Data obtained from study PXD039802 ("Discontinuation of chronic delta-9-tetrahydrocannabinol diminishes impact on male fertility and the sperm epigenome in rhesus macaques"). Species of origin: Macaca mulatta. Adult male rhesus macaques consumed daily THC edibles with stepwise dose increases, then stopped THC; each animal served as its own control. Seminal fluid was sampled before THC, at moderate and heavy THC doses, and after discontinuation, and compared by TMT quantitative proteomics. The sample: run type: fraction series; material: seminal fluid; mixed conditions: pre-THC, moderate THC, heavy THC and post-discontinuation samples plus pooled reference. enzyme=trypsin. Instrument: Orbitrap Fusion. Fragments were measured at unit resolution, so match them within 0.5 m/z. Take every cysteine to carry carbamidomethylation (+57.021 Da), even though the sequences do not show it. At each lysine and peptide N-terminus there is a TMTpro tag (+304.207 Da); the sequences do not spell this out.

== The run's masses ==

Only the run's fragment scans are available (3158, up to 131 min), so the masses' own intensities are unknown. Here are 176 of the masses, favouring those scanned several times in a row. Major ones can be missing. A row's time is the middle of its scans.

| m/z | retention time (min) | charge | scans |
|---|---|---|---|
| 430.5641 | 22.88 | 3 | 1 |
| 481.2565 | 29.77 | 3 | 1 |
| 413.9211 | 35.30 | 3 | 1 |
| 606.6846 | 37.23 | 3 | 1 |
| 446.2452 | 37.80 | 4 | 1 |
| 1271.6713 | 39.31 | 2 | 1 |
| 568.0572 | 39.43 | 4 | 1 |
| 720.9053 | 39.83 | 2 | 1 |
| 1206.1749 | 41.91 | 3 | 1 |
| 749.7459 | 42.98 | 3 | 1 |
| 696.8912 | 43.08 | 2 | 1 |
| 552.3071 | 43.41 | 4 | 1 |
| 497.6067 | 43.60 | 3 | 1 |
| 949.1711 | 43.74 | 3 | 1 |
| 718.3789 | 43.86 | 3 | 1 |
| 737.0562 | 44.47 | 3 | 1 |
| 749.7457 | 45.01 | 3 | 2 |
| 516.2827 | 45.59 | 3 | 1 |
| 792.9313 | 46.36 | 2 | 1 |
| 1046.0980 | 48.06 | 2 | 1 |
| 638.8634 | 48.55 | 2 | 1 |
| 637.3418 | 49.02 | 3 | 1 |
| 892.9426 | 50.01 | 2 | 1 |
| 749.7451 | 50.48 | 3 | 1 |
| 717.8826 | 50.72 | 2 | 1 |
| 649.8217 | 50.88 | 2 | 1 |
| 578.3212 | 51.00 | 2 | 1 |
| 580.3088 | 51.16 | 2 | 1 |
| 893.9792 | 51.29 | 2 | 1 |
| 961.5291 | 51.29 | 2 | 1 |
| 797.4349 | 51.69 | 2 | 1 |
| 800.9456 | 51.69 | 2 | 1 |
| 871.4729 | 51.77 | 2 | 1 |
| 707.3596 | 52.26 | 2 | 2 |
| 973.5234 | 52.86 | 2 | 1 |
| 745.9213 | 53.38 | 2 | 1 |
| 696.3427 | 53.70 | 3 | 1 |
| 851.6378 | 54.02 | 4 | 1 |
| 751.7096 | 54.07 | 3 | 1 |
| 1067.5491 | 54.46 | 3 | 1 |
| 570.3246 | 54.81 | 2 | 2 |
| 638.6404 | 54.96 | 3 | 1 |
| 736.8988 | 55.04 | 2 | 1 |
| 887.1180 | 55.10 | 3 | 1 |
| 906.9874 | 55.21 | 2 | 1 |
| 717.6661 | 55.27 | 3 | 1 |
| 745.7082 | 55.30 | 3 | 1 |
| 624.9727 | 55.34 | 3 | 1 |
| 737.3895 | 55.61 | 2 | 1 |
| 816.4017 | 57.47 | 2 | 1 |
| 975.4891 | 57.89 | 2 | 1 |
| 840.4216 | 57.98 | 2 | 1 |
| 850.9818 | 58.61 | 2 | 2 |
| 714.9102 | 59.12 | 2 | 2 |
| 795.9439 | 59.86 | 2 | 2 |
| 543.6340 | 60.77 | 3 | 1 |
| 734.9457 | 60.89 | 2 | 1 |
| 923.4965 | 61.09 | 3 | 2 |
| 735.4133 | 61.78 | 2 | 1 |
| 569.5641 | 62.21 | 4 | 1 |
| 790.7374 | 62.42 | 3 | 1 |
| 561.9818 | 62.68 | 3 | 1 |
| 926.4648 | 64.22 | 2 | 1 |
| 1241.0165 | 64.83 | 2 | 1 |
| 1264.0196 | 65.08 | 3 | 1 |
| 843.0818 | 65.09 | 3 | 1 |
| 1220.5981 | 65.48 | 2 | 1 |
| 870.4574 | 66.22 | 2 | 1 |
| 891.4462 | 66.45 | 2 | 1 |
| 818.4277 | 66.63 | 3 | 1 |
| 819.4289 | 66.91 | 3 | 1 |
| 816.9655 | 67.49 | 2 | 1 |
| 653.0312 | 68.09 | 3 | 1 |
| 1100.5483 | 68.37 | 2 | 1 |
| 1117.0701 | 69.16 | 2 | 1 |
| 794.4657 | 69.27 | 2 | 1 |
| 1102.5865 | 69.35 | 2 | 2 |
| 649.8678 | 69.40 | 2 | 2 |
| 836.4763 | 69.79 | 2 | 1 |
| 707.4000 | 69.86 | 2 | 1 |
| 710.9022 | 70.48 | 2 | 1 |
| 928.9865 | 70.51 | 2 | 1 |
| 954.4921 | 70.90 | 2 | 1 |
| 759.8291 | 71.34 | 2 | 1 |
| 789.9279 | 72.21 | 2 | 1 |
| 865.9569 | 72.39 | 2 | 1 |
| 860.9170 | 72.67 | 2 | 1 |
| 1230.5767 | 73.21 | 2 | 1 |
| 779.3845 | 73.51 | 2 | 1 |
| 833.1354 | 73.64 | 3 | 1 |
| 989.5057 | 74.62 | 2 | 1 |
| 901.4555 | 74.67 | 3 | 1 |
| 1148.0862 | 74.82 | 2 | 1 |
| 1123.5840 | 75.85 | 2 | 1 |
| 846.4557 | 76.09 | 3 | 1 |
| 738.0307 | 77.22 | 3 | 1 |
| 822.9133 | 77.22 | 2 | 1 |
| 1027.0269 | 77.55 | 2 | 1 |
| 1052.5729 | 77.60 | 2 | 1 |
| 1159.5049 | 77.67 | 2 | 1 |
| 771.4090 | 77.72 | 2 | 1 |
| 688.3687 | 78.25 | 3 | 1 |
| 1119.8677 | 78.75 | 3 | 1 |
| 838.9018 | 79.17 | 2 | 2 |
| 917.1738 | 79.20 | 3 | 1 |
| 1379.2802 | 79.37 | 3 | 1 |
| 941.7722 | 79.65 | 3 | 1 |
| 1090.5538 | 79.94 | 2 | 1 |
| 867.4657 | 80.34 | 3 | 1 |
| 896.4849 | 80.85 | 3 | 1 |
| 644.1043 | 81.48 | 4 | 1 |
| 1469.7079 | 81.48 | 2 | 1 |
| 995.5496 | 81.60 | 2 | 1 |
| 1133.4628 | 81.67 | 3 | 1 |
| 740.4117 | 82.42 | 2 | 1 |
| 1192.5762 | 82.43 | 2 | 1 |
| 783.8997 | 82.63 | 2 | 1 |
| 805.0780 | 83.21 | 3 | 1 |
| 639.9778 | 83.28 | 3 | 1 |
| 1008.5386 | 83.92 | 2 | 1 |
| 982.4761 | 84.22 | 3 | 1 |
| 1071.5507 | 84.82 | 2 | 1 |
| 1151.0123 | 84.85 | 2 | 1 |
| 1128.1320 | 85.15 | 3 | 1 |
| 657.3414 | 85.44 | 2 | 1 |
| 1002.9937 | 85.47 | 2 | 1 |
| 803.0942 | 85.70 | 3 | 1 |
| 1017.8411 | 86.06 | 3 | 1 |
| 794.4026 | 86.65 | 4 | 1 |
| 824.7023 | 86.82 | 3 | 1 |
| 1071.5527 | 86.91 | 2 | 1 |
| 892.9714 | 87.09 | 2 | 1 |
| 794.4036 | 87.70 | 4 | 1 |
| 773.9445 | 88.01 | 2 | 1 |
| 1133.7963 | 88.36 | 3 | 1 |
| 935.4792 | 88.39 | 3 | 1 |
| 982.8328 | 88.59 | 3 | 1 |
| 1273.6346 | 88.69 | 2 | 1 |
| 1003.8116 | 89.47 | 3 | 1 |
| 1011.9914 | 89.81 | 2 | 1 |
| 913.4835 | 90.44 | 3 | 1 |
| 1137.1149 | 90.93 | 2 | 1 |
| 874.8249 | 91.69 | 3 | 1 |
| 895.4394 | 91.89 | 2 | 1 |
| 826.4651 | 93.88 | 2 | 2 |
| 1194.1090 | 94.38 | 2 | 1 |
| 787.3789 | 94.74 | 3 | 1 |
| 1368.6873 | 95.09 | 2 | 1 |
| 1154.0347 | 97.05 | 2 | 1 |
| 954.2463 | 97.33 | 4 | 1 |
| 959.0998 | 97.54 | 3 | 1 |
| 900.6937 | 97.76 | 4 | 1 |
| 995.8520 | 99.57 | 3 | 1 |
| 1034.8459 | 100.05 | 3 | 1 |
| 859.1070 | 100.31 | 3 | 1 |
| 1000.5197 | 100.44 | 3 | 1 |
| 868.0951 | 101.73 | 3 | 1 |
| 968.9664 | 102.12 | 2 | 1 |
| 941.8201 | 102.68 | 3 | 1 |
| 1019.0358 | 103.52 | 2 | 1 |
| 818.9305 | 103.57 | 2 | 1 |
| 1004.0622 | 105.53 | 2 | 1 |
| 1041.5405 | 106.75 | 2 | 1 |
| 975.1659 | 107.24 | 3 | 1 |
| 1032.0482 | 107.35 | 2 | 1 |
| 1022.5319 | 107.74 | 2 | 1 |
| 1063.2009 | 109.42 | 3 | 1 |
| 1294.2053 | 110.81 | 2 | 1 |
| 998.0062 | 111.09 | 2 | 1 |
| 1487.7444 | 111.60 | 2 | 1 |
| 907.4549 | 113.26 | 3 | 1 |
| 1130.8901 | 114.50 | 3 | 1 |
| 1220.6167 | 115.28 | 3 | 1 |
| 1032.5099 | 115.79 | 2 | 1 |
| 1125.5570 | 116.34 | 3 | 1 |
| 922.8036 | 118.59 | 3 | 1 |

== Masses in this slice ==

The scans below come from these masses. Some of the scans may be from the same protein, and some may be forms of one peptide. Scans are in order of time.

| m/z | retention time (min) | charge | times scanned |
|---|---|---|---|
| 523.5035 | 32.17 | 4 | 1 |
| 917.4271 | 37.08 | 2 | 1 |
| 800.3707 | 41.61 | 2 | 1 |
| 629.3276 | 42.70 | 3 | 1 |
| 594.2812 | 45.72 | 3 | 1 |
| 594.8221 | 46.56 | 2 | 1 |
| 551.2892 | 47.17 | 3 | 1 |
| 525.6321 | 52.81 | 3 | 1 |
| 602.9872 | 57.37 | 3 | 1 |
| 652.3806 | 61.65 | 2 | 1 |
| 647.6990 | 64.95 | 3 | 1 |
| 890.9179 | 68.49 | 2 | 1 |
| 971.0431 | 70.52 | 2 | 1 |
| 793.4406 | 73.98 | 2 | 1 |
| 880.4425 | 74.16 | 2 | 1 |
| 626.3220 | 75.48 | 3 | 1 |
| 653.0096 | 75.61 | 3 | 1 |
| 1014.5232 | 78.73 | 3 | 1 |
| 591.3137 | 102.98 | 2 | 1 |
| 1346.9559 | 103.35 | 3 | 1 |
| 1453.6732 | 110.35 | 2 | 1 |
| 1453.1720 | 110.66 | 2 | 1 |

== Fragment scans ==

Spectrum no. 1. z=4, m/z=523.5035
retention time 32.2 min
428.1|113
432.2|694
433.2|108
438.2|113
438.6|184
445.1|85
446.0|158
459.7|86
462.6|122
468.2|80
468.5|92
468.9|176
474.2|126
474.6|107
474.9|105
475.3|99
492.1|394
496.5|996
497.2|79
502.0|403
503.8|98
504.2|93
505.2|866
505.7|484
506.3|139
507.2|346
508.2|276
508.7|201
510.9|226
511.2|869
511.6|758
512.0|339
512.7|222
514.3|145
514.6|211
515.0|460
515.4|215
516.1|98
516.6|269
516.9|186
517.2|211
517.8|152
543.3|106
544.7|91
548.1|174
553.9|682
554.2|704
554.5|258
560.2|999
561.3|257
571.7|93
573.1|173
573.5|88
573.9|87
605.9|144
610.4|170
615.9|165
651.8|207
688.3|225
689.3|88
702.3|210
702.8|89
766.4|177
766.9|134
Proposed peptide: TRPHWCCTQQGEAR, probability 98%
Assigned peaks:
560.2 y5+
554.2 b10+++
432.2 y4+
561.3 y5+ 13C
688.3 y6+
651.8 b7++
766.4 b9++
433.2 y4+ 13C
689.3 y6+ 13C

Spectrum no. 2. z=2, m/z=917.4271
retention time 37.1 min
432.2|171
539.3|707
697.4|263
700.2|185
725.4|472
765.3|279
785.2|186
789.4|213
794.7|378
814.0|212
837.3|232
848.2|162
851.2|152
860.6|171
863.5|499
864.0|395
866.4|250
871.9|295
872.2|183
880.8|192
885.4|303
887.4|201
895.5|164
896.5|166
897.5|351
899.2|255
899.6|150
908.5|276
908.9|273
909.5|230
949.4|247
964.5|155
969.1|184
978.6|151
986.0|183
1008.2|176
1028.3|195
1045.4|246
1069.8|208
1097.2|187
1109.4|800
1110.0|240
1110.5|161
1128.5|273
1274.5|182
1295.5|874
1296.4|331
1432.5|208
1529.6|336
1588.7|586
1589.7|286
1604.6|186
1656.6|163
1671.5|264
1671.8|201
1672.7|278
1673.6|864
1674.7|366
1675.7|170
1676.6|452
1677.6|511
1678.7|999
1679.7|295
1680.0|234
Proposed peptide: PHWCCTQQGEAR, probability 99%
Assigned peaks:
1295.5 y10+
1109.4 y9+
539.3 b2+
1588.7 b10+
725.4 b3+
1296.4 y10+ 13C
885.4 b4+
1589.7 b10+ 13C
908.5 prec-H2O++
1128.5 b6-H2O+
697.4 a3+
949.4 y8+
1045.4 b5+
789.4 y7+
1432.5 y11+
1274.5 b7+
432.2 y4+

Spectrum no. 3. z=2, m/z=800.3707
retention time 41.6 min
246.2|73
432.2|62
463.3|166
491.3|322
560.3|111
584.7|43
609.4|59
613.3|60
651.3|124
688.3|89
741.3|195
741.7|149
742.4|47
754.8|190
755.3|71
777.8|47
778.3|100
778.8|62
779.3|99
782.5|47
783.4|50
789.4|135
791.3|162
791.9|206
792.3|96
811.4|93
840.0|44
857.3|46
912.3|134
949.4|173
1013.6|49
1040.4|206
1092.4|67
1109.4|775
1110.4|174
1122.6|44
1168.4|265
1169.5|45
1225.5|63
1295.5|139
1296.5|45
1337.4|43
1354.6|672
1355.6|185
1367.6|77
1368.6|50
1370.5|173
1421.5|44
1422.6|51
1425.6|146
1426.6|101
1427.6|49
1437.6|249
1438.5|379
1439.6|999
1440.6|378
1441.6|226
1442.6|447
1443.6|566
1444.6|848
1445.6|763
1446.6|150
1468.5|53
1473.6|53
Against scan 2, this peptide measures about 234.11 Da lighter. Recurring here: scan 2's y4+, y7+, y8+ and y9+. Shifted by that mass: that scan's b3+ to 491.3 (b1+ here), b4+ to 651.3 (b2+ here), b5+ to 811.4 (b3+ here), b7+ to 1040.4 (b5+ here), b10+ to 1354.6 (b8+ here).
Proposed peptide: WCCTQQGEAR, probability 99%
Assigned peaks:
1109.4 y9+
1354.6 b8+
491.3 b1+
1168.4 b6+
1040.4 b5+
1355.6 b8+ 13C
1110.4 y9+ 13C
949.4 y8+
463.3 a1+
791.3 prec-H2O++
1425.6 b9+
789.4 y7+
912.3 b4+
651.3 b2+
560.3 y5+
1426.6 b9+ 13C
811.4 b3+
688.3 y6+
246.2 y2+
1092.4 y9-NH3+
1225.5 b7+
432.2 y4+
783.4 a3+
1169.5 b6+ 13C
1337.4 b8-NH3+

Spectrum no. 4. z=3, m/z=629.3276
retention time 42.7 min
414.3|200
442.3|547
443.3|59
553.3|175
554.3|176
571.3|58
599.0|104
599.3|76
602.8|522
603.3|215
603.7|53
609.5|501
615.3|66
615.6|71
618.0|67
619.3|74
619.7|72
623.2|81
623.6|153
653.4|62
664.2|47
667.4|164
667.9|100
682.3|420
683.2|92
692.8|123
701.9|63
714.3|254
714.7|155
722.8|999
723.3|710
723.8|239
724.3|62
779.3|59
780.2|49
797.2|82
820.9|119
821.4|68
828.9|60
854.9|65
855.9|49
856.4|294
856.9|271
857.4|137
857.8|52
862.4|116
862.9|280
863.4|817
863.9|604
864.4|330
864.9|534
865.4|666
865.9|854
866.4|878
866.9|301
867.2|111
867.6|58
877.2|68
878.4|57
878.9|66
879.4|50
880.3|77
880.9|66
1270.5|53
Proposed peptide: HPPSPIRDECFAR, probability 99%
Assigned peaks:
722.8 y12++
442.3 b1+
602.8 b8++
682.3 y5+
856.4 b12++
414.3 a1+
553.3 y4+
667.4 b9++
623.6 prec-H2O+++
820.9 b11++
683.2 y5+ 13C
797.2 y6+
443.3 b1+ 13C
664.2 y5-H2O+

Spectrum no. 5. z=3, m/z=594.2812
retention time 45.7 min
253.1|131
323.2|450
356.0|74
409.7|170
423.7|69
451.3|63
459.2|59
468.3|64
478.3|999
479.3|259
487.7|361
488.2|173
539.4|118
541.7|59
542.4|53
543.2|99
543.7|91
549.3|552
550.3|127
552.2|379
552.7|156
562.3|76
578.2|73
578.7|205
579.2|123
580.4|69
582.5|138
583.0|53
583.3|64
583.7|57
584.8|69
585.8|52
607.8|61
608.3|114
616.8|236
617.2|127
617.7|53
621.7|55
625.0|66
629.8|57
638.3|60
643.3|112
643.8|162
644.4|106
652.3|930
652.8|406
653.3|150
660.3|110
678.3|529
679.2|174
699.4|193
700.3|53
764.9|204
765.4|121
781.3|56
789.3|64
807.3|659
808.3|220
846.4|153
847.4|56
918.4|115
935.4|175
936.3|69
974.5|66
Proposed peptide: FSCFQEEAPQPH, probability 99%
Assigned peaks:
478.3 y4+
652.3 b8++
807.3 y7+
549.3 y5+
678.3 y6+
552.2 b6++
487.7 b5++
479.3 y4+ 13C
616.8 b7++
808.3 y7+ 13C
764.9 b10++
699.4 b3+
935.4 y8+
679.2 y6+ 13C
846.4 b4+
253.1 y2+
550.3 y5+ 13C
539.4 b2+
918.4 y8-NH3+
643.3 b8-H2O++
660.3 y6-H2O+
543.2 b6-H2O++
936.3 y8+ 13C
974.5 b5+
468.3 y8++
789.3 y7-H2O+
607.8 b7-H2O++
459.2 y8-H2O++
541.7 y9++
847.4 b4+ 13C
621.7 y10++
700.3 b3+ 13C

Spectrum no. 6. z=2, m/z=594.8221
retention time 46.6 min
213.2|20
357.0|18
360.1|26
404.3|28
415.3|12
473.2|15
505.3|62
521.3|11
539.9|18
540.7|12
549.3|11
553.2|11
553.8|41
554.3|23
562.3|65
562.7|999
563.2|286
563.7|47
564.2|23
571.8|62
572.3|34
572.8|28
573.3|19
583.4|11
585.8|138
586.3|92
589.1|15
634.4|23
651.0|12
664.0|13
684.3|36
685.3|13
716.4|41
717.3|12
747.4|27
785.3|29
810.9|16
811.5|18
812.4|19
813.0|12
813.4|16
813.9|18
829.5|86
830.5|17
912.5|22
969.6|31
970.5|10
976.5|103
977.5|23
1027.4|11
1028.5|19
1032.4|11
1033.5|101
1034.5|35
Proposed peptide: VTPNLM(ox)GH, probability 99%
Assigned peaks:
585.8 prec-H2O++
976.5 b6+
1033.5 b7+
829.5 b5+
505.3 b2+
716.4 b4+
684.3 y6+
1034.5 b7+ 13C
785.3 y7+
404.3 b1+
360.1 y3+
977.5 b6+ 13C
830.5 b5+ 13C
685.3 y6+ 13C
717.3 b4+ 13C

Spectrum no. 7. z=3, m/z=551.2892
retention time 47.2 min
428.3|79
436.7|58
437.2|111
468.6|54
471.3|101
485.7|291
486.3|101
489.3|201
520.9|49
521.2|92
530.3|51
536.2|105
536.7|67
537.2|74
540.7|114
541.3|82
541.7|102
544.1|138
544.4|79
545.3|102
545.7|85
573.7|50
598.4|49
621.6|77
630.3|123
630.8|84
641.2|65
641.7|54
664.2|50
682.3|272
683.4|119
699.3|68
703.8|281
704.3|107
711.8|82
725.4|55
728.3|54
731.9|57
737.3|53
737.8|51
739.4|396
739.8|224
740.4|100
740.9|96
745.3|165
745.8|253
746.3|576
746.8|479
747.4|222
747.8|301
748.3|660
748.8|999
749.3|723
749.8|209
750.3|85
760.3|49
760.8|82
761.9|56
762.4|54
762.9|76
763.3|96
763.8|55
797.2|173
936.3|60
Relative to scan 4, this peptide measures about 234.12 Da lighter. The peaks in common include that scan's y5+ and y6+. Moved by the same mass, divided by the ion's charge: scan 4's b8++ to 485.7 (b6++ here), b11++ to 703.8 (b9++ here), b12++ to 739.4 (b10++ here).
Proposed peptide: PSPIRDECFAR, probability 99%
Assigned peaks:
739.4 b10++
485.7 b6++
703.8 b9++
682.3 y5+
489.3 b2+
797.2 y6+
630.3 b8++
683.4 y5+ 13C
536.2 y4-NH3+
471.3 b2-H2O+
428.3 b5++
699.3 b4+

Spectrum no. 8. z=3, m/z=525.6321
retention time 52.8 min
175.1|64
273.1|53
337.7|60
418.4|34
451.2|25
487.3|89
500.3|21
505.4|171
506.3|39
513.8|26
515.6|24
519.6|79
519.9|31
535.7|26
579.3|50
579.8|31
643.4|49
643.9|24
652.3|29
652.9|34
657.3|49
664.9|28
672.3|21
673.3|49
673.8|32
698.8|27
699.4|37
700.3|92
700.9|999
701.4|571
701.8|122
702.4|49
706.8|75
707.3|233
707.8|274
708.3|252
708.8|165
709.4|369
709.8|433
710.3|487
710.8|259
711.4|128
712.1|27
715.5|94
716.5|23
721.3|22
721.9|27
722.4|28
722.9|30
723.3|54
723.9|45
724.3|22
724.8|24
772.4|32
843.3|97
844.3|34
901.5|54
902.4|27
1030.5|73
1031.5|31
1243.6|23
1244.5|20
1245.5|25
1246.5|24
Proposed peptide: LSPLGEEVRDR, probability 99%
Assigned peaks:
700.9 b10++
505.4 b2+
843.3 y7-NH3+
715.5 b4+
487.3 y8++ or b2-H2O+
1030.5 b7+
175.1 y1+
337.7 y5++
901.5 b6+
579.3 y10++
657.3 y5-NH3+
643.4 b9++
506.3 b2+ 13C
844.3 y7-NH3+ 13C
418.4 b1+
772.4 b5+
1031.5 b7+ 13C
902.4 b6+ 13C
535.7 y9++
451.2 b6++
716.5 b4+ 13C

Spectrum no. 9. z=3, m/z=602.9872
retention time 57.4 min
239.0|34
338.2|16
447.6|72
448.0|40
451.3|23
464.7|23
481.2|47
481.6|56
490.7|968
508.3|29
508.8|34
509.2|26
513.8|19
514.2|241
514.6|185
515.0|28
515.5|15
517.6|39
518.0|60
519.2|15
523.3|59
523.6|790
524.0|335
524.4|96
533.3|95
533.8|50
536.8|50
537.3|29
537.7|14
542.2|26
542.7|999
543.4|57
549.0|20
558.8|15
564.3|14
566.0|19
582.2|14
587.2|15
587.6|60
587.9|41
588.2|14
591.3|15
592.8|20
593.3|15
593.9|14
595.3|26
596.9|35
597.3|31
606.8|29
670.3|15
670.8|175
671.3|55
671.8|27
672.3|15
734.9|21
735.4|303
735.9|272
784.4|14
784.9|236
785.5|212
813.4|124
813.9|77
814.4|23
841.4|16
Proposed peptide: QLRPEHFQEVGY, probability 85%; alternatively something else, probability 15%
Assigned peaks:
542.7 b11+++
490.7 b9+++
523.6 b10+++
735.4 b9++
784.9 b10++
670.8 b8++
813.4 b11++
533.3 b6++
239.0 y2+
606.8 b7++
595.3 y5+

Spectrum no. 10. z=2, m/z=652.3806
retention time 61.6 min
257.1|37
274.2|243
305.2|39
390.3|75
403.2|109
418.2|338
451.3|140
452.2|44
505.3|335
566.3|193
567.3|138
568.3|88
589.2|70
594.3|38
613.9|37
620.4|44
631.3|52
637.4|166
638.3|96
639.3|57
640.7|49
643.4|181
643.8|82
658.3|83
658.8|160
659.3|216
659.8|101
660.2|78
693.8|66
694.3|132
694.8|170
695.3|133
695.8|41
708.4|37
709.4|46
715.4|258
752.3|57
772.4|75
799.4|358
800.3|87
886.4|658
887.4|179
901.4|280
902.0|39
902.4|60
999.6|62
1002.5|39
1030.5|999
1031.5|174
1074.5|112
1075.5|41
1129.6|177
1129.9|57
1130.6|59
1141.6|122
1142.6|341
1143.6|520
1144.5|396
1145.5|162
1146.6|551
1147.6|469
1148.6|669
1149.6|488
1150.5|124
Against scan 8, the neutral mass is about 271.13 Da lighter. The peaks in common include scan 8's b1+, b2+, b4+, b5+, b6+ and b7+.
Proposed peptide: LSPLGEEVR, probability 99%
Assigned peaks:
1030.5 b7+
886.4 y8+
799.4 y7+
418.2 b1+
505.3 b2+
901.4 b6+
715.4 b4+
274.2 y2+
643.4 prec-H2O++
887.4 y8+ 13C
1129.6 b8+
1031.5 b7+ 13C
403.2 y3+
800.3 y7+ 13C
390.3 a1+
772.4 b5+
589.2 y5+
1002.5 a7+
257.1 y2-NH3+

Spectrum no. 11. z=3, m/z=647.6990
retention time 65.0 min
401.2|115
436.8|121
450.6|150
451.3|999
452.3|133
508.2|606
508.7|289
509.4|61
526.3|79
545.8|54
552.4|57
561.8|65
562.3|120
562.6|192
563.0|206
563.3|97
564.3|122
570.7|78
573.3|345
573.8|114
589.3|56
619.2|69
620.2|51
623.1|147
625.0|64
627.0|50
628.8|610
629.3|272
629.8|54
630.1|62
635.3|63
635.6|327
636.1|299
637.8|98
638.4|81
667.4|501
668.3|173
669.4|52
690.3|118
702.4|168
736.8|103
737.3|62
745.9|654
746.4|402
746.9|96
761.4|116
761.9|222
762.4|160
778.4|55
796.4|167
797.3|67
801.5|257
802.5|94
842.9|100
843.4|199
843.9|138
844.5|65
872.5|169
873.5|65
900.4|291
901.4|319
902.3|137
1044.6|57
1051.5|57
Proposed peptide: NVALVAGDTEN(deam)TK, probability 99%
Assigned peaks:
451.3 y1+
745.9 b12++
628.8 b10-H2O++
667.4 y3+
573.3 b9++
801.5 b5+
761.9 y12++
668.3 y3+ 13C
872.5 b6+
702.4 b4+
796.4 y4+
452.3 y1+ 13C
564.3 b9-H2O++
436.8 b6++
736.8 b12-H2O++
637.8 b10++
802.5 b5+ 13C
526.3 y7-H2O++
570.7 y8++
797.3 y4+ 13C
873.5 b6+ 13C
561.8 y8-H2O++
552.4 y2+
1044.6 b8+
1051.5 y7-H2O+
589.3 b3+
778.4 y4-H2O+

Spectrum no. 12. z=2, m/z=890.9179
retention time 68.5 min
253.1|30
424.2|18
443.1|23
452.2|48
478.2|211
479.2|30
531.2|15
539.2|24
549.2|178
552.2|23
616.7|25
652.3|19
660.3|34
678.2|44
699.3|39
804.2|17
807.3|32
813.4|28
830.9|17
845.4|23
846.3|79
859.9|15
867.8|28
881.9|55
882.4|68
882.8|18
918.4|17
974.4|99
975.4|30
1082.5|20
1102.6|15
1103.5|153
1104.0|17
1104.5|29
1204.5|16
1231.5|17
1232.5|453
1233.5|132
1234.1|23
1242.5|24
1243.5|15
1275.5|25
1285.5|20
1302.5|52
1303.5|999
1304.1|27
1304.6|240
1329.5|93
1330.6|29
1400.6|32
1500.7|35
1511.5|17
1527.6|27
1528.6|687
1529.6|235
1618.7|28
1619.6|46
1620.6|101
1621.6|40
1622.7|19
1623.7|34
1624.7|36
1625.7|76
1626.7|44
The same neutral mass as scan 5, in a different charge state, but 23 min later. The peaks in common include that scan's b3+, b4+, b5+, y2+, y4+, y5+, y6+ and y7+.
Proposed peptide: FSCFQEEAPQPH, probability 99%
Assigned peaks:
1303.5 b8+
1528.6 b10+
1232.5 b7+
1529.6 b10+ 13C
478.2 y4+
549.2 y5+
1103.5 b6+
1233.5 b7+ 13C
974.4 b5+
1329.5 y11+
846.3 b4+
1625.7 b11+
881.9 prec-H2O++
452.2 b1+
678.2 y6+
1626.7 b11+ 13C
699.3 b3+
1500.7 a10+
660.3 y6-H2O+
1400.6 b9+
807.3 y7+
253.1 y2+
479.2 y4+ 13C
975.4 b5+ 13C
1330.6 y11+ 13C
1275.5 a8+
1242.5 y10+
539.2 b2+
1082.5 y9+
1285.5 b8-H2O+
424.2 a1+
918.4 y8-NH3+
1243.5 y10+ 13C
531.2 y5-H2O+

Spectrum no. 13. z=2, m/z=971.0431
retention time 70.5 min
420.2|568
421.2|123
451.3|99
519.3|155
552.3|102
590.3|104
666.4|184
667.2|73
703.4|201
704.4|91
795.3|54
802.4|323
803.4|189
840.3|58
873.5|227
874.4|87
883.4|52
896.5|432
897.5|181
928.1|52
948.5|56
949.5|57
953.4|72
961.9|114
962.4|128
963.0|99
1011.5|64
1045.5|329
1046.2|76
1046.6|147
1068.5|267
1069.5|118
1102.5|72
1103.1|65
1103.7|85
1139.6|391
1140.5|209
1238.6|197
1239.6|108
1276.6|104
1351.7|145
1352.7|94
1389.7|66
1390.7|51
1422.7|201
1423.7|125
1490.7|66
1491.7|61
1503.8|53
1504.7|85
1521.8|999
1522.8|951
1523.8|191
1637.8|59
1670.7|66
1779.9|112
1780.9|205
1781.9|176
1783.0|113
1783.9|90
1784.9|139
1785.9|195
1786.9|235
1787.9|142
Proposed peptide: N(deam)VALVAGDTENTK, probability 99%
Assigned peaks:
1521.8 y12+
1522.8 y12+ 13C
420.2 b1+
896.5 y5+
1139.6 y8+
1045.5 b8+
802.4 b5+
1068.5 y7+
873.5 b6+
1140.5 y8+ 13C
1422.7 y11+
703.4 b4+
1238.6 y9+
803.4 b5+ 13C
666.4 y3+
897.5 y5+ 13C
519.3 b2+
1351.7 y10+
1423.7 y11+ 13C
421.2 b1+ 13C
1069.5 y7+ 13C
961.9 prec-H2O++
1239.6 y9+ 13C
590.3 b3+
552.3 y2+
451.3 y1+
1352.7 y10+ 13C
704.4 b4+ 13C
874.4 b6+ 13C
1504.7 y12-NH3+
667.2 y3+ 13C
1490.7 b12+
1389.7 b11+
1011.5 y6+
1491.7 b12+ 13C
795.3 y4+
1503.8 y12-H2O+
1390.7 b11+ 13C

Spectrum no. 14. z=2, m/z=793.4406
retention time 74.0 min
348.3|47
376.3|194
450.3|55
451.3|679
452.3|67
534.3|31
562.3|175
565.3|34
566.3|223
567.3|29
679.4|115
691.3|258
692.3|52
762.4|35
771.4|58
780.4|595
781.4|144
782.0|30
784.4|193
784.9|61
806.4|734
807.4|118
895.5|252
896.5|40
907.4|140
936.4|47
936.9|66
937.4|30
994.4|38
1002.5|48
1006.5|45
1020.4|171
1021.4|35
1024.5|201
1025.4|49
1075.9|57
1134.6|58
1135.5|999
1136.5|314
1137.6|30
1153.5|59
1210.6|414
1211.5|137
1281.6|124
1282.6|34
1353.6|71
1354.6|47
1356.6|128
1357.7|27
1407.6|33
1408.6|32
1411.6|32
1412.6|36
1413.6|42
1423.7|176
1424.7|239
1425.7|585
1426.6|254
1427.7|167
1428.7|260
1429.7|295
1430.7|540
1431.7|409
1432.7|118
Proposed peptide: AWEDTLDK, probability 99%
Assigned peaks:
1135.5 b7+
806.4 b4+
451.3 y1+
780.4 y4+
1210.6 y7+
1136.5 b7+ 13C
691.3 b3+
895.5 y5+
566.3 y2+
1024.5 y6+
376.3 b1+
784.4 prec-H2O++
562.3 b2+
1020.4 b6+
781.4 y4+ 13C
907.4 b5+
1211.5 y7+ 13C
807.4 b4+ 13C
679.4 y3+
452.3 y1+ 13C
692.3 b3+ 13C
1025.4 y6+ 13C
1002.5 b6-H2O+
348.3 a1+
1006.5 y6-H2O+
896.5 y5+ 13C
1021.4 b6+ 13C
762.4 y4-H2O+
534.3 a2+
567.3 y2+ 13C

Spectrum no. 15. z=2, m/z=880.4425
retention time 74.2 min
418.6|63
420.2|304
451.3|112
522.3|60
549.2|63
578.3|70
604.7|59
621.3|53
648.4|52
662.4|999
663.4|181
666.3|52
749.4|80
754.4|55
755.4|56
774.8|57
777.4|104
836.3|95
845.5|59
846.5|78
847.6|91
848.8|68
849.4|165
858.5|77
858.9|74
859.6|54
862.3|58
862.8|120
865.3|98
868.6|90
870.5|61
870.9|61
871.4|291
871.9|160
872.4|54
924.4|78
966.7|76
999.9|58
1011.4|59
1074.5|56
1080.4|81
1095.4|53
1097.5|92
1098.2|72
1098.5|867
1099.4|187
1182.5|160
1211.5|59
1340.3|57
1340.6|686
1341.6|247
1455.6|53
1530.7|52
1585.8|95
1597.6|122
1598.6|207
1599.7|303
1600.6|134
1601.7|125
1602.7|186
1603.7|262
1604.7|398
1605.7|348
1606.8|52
Proposed peptide: DGTGNSFDLSSLSR, probability 99%
Assigned peaks:
662.4 y6+
1098.5 b8+
1340.6 y13+
420.2 b1+
871.4 prec-H2O++
1341.6 y13+ 13C
1099.4 b8+ 13C
663.4 y6+ 13C
1182.5 y11+
777.4 y7+
1585.8 b13+
836.3 b6+
1080.4 b8-H2O+
749.4 b5+
924.4 y8+
578.3 b3+
549.2 y5+
1011.4 y9+
1211.5 b9+

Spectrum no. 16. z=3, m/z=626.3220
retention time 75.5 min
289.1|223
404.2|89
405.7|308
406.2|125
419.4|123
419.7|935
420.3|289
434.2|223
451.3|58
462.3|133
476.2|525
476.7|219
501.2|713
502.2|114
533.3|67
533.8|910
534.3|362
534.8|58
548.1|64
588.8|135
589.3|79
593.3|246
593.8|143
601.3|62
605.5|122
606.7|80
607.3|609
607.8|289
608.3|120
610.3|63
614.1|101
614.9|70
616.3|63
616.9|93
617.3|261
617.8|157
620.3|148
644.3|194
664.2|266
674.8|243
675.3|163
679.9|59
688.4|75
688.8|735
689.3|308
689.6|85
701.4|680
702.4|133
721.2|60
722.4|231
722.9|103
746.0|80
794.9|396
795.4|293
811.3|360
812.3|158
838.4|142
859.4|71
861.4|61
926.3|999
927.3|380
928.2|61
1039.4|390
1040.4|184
Proposed peptide: EPLGHIDFYPN(deam)GGR, probability 99%
Assigned peaks:
926.3 y8+
419.7 b5++
533.8 b7++
688.8 b9++
501.2 y5+
701.4 b4+
607.3 b8++
476.2 b6++
794.9 b11++
1039.4 y9+
927.3 y8+ 13C
811.3 y7+
664.2 y6+
617.3 y11++
722.4 y13++
289.1 y3+
434.2 b1+
644.3 b3+
1040.4 y9+ 13C
812.3 y7+ 13C
620.3 prec-H2O+++
838.4 b5+
588.8 y10++
702.4 b4+ 13C
406.2 y7++ or a1+
502.2 y5+ 13C
404.2 y4+
616.3 a3+
679.9 b9-H2O++

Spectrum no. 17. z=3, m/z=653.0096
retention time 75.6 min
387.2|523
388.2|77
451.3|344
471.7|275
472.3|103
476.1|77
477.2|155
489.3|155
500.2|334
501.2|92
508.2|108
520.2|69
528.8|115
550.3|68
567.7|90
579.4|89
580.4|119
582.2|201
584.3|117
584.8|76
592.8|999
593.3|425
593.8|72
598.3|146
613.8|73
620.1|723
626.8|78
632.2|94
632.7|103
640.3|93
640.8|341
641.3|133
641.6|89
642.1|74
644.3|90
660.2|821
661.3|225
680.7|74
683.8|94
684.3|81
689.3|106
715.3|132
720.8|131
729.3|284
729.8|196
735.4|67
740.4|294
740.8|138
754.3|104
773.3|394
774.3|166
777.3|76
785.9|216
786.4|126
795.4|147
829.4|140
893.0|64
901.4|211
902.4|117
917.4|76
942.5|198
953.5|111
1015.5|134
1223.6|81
Proposed peptide: PSPENLNQICLPDR, probability 99%
Assigned peaks:
592.8 b8++
660.2 y5+
387.2 y3+
773.3 y6+
451.3 y7++
500.2 y4+
729.3 b10++
661.3 y5+ 13C
785.9 b11++
901.4 y7+
942.5 b6+
774.3 y6+ 13C
489.3 b2+
829.4 b5+
1015.5 y8+
715.3 b4+
902.4 y7+ 13C
528.8 b7++
508.2 y8++
640.3 b9-H2O++
501.2 y4+ 13C
388.2 y3+ 13C

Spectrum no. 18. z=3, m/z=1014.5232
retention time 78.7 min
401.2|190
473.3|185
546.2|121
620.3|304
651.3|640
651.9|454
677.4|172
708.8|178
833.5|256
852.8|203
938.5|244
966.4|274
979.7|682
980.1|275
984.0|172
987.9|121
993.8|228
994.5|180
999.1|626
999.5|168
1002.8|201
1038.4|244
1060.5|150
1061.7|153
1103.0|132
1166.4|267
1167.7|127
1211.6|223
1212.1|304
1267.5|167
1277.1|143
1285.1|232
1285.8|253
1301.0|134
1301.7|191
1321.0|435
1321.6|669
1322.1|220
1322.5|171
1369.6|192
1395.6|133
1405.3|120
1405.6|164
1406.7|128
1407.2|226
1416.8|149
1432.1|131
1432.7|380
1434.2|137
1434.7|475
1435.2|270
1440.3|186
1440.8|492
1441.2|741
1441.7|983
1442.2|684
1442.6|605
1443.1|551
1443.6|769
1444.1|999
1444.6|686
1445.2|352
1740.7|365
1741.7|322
Proposed peptide: PAFGCEAETQTEDLQNLKPER, probability 99%
Assigned peaks:
1321.6 b18++
651.3 y8++
1740.7 b13+
1741.7 b13+ 13C
620.3 b3+
966.4 b6+
1166.4 b8+
833.5 y4+
1038.4 y15++
938.5 y13++
1285.1 y19++
1211.6 y18++
1002.8 y14++
1369.6 b19++
1301.7 y8+
401.2 y3+
473.3 b2+
708.8 y9++
677.4 b4+
1267.5 b9+
1060.5 y6+
1416.8 y9+
1434.2 b20++
1395.6 b10+
1103.0 y16++

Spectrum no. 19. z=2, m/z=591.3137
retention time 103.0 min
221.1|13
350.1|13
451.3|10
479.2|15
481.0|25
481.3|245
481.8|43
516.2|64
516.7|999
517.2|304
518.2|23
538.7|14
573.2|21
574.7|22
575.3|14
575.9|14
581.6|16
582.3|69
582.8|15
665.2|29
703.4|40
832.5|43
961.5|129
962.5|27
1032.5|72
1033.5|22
Proposed peptide: LVWEEAM, probability 99%
Assigned peaks:
517.2 b2+
961.5 b5+
1032.5 b6+
582.3 prec-H2O++
832.5 b4+
703.4 b3+
665.2 y5+
962.5 b5+ 13C
518.2 b2+ 13C
1033.5 b6+ 13C
350.1 y3+
221.1 y2+

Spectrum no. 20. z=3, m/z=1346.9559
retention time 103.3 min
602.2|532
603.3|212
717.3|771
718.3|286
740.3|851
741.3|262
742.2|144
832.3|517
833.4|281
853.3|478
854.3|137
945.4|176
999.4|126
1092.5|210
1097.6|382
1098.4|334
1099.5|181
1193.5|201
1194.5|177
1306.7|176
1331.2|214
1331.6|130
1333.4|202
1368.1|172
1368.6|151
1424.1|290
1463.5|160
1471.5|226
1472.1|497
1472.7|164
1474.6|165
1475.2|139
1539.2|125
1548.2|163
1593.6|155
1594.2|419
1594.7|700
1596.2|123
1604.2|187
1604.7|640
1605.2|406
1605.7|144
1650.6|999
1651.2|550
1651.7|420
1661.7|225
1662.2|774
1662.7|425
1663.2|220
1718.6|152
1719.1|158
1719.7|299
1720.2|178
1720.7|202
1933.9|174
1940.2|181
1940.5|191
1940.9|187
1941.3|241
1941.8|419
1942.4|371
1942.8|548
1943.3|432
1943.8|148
Proposed peptide: CCDLPFPEQACCAEEEKLTFIN(deam)DLCGPR, probability 90%
Assigned peaks:
1650.6 y25++
740.3 b3+
1662.2 b22++
717.3 y6+
1604.7 b21++
602.2 y5+
832.3 y7+
1472.1 y22++
853.3 b4+
1594.2 y24++
1097.6 b6+
1098.4 b6+ 13C
1719.7 b23++
1424.1 b18++
718.3 y6+ 13C
833.4 y7+ 13C
741.3 b3+ 13C
603.3 y5+ 13C
1092.5 y9+
1193.5 y10+
945.4 y8+
1306.7 y11+
1474.6 b19++
1548.2 b20++
854.3 b4+ 13C
999.4 y14++
1539.2 b20-NH3++ or b20-H2O++

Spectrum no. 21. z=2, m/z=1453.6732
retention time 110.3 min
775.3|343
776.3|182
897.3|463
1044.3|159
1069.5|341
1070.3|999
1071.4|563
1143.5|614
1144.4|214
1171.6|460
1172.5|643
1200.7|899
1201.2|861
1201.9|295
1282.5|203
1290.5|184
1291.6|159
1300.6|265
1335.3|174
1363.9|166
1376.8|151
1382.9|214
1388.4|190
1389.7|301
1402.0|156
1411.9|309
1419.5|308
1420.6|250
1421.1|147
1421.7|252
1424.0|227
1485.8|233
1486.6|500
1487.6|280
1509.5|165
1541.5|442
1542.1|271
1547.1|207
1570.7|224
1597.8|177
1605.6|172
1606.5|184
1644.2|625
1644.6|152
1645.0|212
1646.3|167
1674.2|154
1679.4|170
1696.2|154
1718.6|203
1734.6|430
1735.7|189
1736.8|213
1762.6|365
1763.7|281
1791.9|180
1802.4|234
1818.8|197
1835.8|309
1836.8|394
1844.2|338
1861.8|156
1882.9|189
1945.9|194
Proposed peptide: TSECDFVFEWETPVVCPDEVR with an M+1 precursor, probability 90%
Assigned peaks:
1070.3 y9+
1143.5 b7+
1071.4 y9+ 13C
1486.6 y12+
897.3 b5+
1171.6 y10+
1734.6 b11+
1836.8 b12+ 13C
1762.6 y14+
775.3 y6+
1835.8 b12+
1419.5 b9+
1763.7 y14+ 13C
1487.6 y12+ 13C
1300.6 y11+
1420.6 b9+ 13C
1144.4 b7+ 13C
1735.7 b11+ 13C
1290.5 b8+
1606.5 b10+ 13C
776.3 y6+ 13C
1605.6 b10+
1291.6 b8+ 13C
1044.3 b6+
1861.8 y15+

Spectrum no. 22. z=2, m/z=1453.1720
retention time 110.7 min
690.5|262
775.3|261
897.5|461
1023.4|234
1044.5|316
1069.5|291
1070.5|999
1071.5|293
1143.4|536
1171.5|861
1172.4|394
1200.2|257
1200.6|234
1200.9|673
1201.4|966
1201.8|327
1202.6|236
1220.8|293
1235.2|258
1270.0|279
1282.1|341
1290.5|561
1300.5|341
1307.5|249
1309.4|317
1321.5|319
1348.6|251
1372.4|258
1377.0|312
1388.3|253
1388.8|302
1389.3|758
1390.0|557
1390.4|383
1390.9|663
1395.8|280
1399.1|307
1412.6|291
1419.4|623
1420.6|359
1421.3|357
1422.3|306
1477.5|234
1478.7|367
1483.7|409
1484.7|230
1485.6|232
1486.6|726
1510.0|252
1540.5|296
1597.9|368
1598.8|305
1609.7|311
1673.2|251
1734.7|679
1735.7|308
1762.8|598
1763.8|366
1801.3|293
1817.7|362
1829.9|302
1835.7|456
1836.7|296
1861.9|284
Proposed peptide: TSECDFVFEWETPVVCPDEVR, probability 90%
Assigned peaks:
1070.5 y9+
1171.5 y10+
1486.6 y12+
1734.7 b11+
1419.4 b9+
1762.8 y14+
1290.5 b8+
1143.4 b7+
1835.7 b12+
1172.4 y10+ 13C
1763.8 y14+ 13C
1817.7 b12-H2O+
1420.6 b9+ 13C
1300.5 y11+
1044.5 b6+
1735.7 b11+ 13C
1836.7 b12+ 13C
1071.5 y9+ 13C
1861.9 y15+
775.3 y6+

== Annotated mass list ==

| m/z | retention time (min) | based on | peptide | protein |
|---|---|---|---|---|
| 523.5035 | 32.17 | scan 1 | TRPHWCCTQQGEAR | ECM1 |
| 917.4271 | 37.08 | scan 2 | PHWCCTQQGEAR | ECM1 |
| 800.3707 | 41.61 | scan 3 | WCCTQQGEAR | ECM1 |
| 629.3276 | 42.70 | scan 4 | HPPSPIRDECFAR | ECM1 |
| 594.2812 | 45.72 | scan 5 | FSCFQEEAPQPH | ECM1 |
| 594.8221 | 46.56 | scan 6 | VTPNLM(ox)GH | ECM1 |
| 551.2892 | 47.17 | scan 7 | PSPIRDECFAR | ECM1 |
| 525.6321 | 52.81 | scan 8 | LSPLGEEVRDR | APOA1 |
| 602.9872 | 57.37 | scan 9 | QLRPEHFQEVGY | ECM1 |
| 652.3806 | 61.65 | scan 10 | LSPLGEEVR | APOA1 |
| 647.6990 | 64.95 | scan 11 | NVALVAGDTEN(deam)TK | ECM1 |
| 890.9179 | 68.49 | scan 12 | FSCFQEEAPQPH | ECM1 |
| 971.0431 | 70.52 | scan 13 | N(deam)VALVAGDTENTK | ECM1 |
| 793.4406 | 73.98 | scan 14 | AWEDTLDK | ECM1 |
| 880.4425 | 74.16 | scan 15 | DGTGNSFDLSSLSR | IGF2R |
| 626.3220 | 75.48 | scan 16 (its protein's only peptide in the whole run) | EPLGHIDFYPN(deam)GGR | LIPI (rests on one peptide) |
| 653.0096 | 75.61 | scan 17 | PSPENLNQICLPDR | ECM1 |
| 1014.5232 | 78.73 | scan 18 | PAFGCEAETQTEDLQNLKPER | IGF2R |
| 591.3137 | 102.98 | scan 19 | LVWEEAM | ECM1 |
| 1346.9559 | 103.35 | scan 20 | CCDLPFPEQACCAEEEKLTFIN(deam)DLCGPR | ECM1 |
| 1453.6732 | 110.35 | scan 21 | TSECDFVFEWETPVVCPDEVR with an M+1 precursor | IGF2R |
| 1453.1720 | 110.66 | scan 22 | TSECDFVFEWETPVVCPDEVR | IGF2R |

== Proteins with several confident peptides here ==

- Scans 1, 2, 3, 4, 5, 6, 7, 9, 11, 12, 13, 14, 17, 19 and 20: 13 peptides of Extracellular matrix protein 1 (ECM1, A0A5K1UPK1). These scans cover residues 32-43, 199-212, 262-268, 280-305, 388-395, 413-425, 444-451, 476-503 and 533-545 of its 567 residues.
- Scans 8 and 10: 2 peptides of Apolipoprotein A-I (APOA1, F7FQM7). These scans cover residues 165-175 of its 267 residues.
- Scans 15, 18, 21 and 22: 3 peptides of Cation-independent mannose-6-phosphate receptor (IGF2R, F6RDI1). These scans cover residues 983-1003, 1373-1386 and 1780-1800 of its 2491 residues.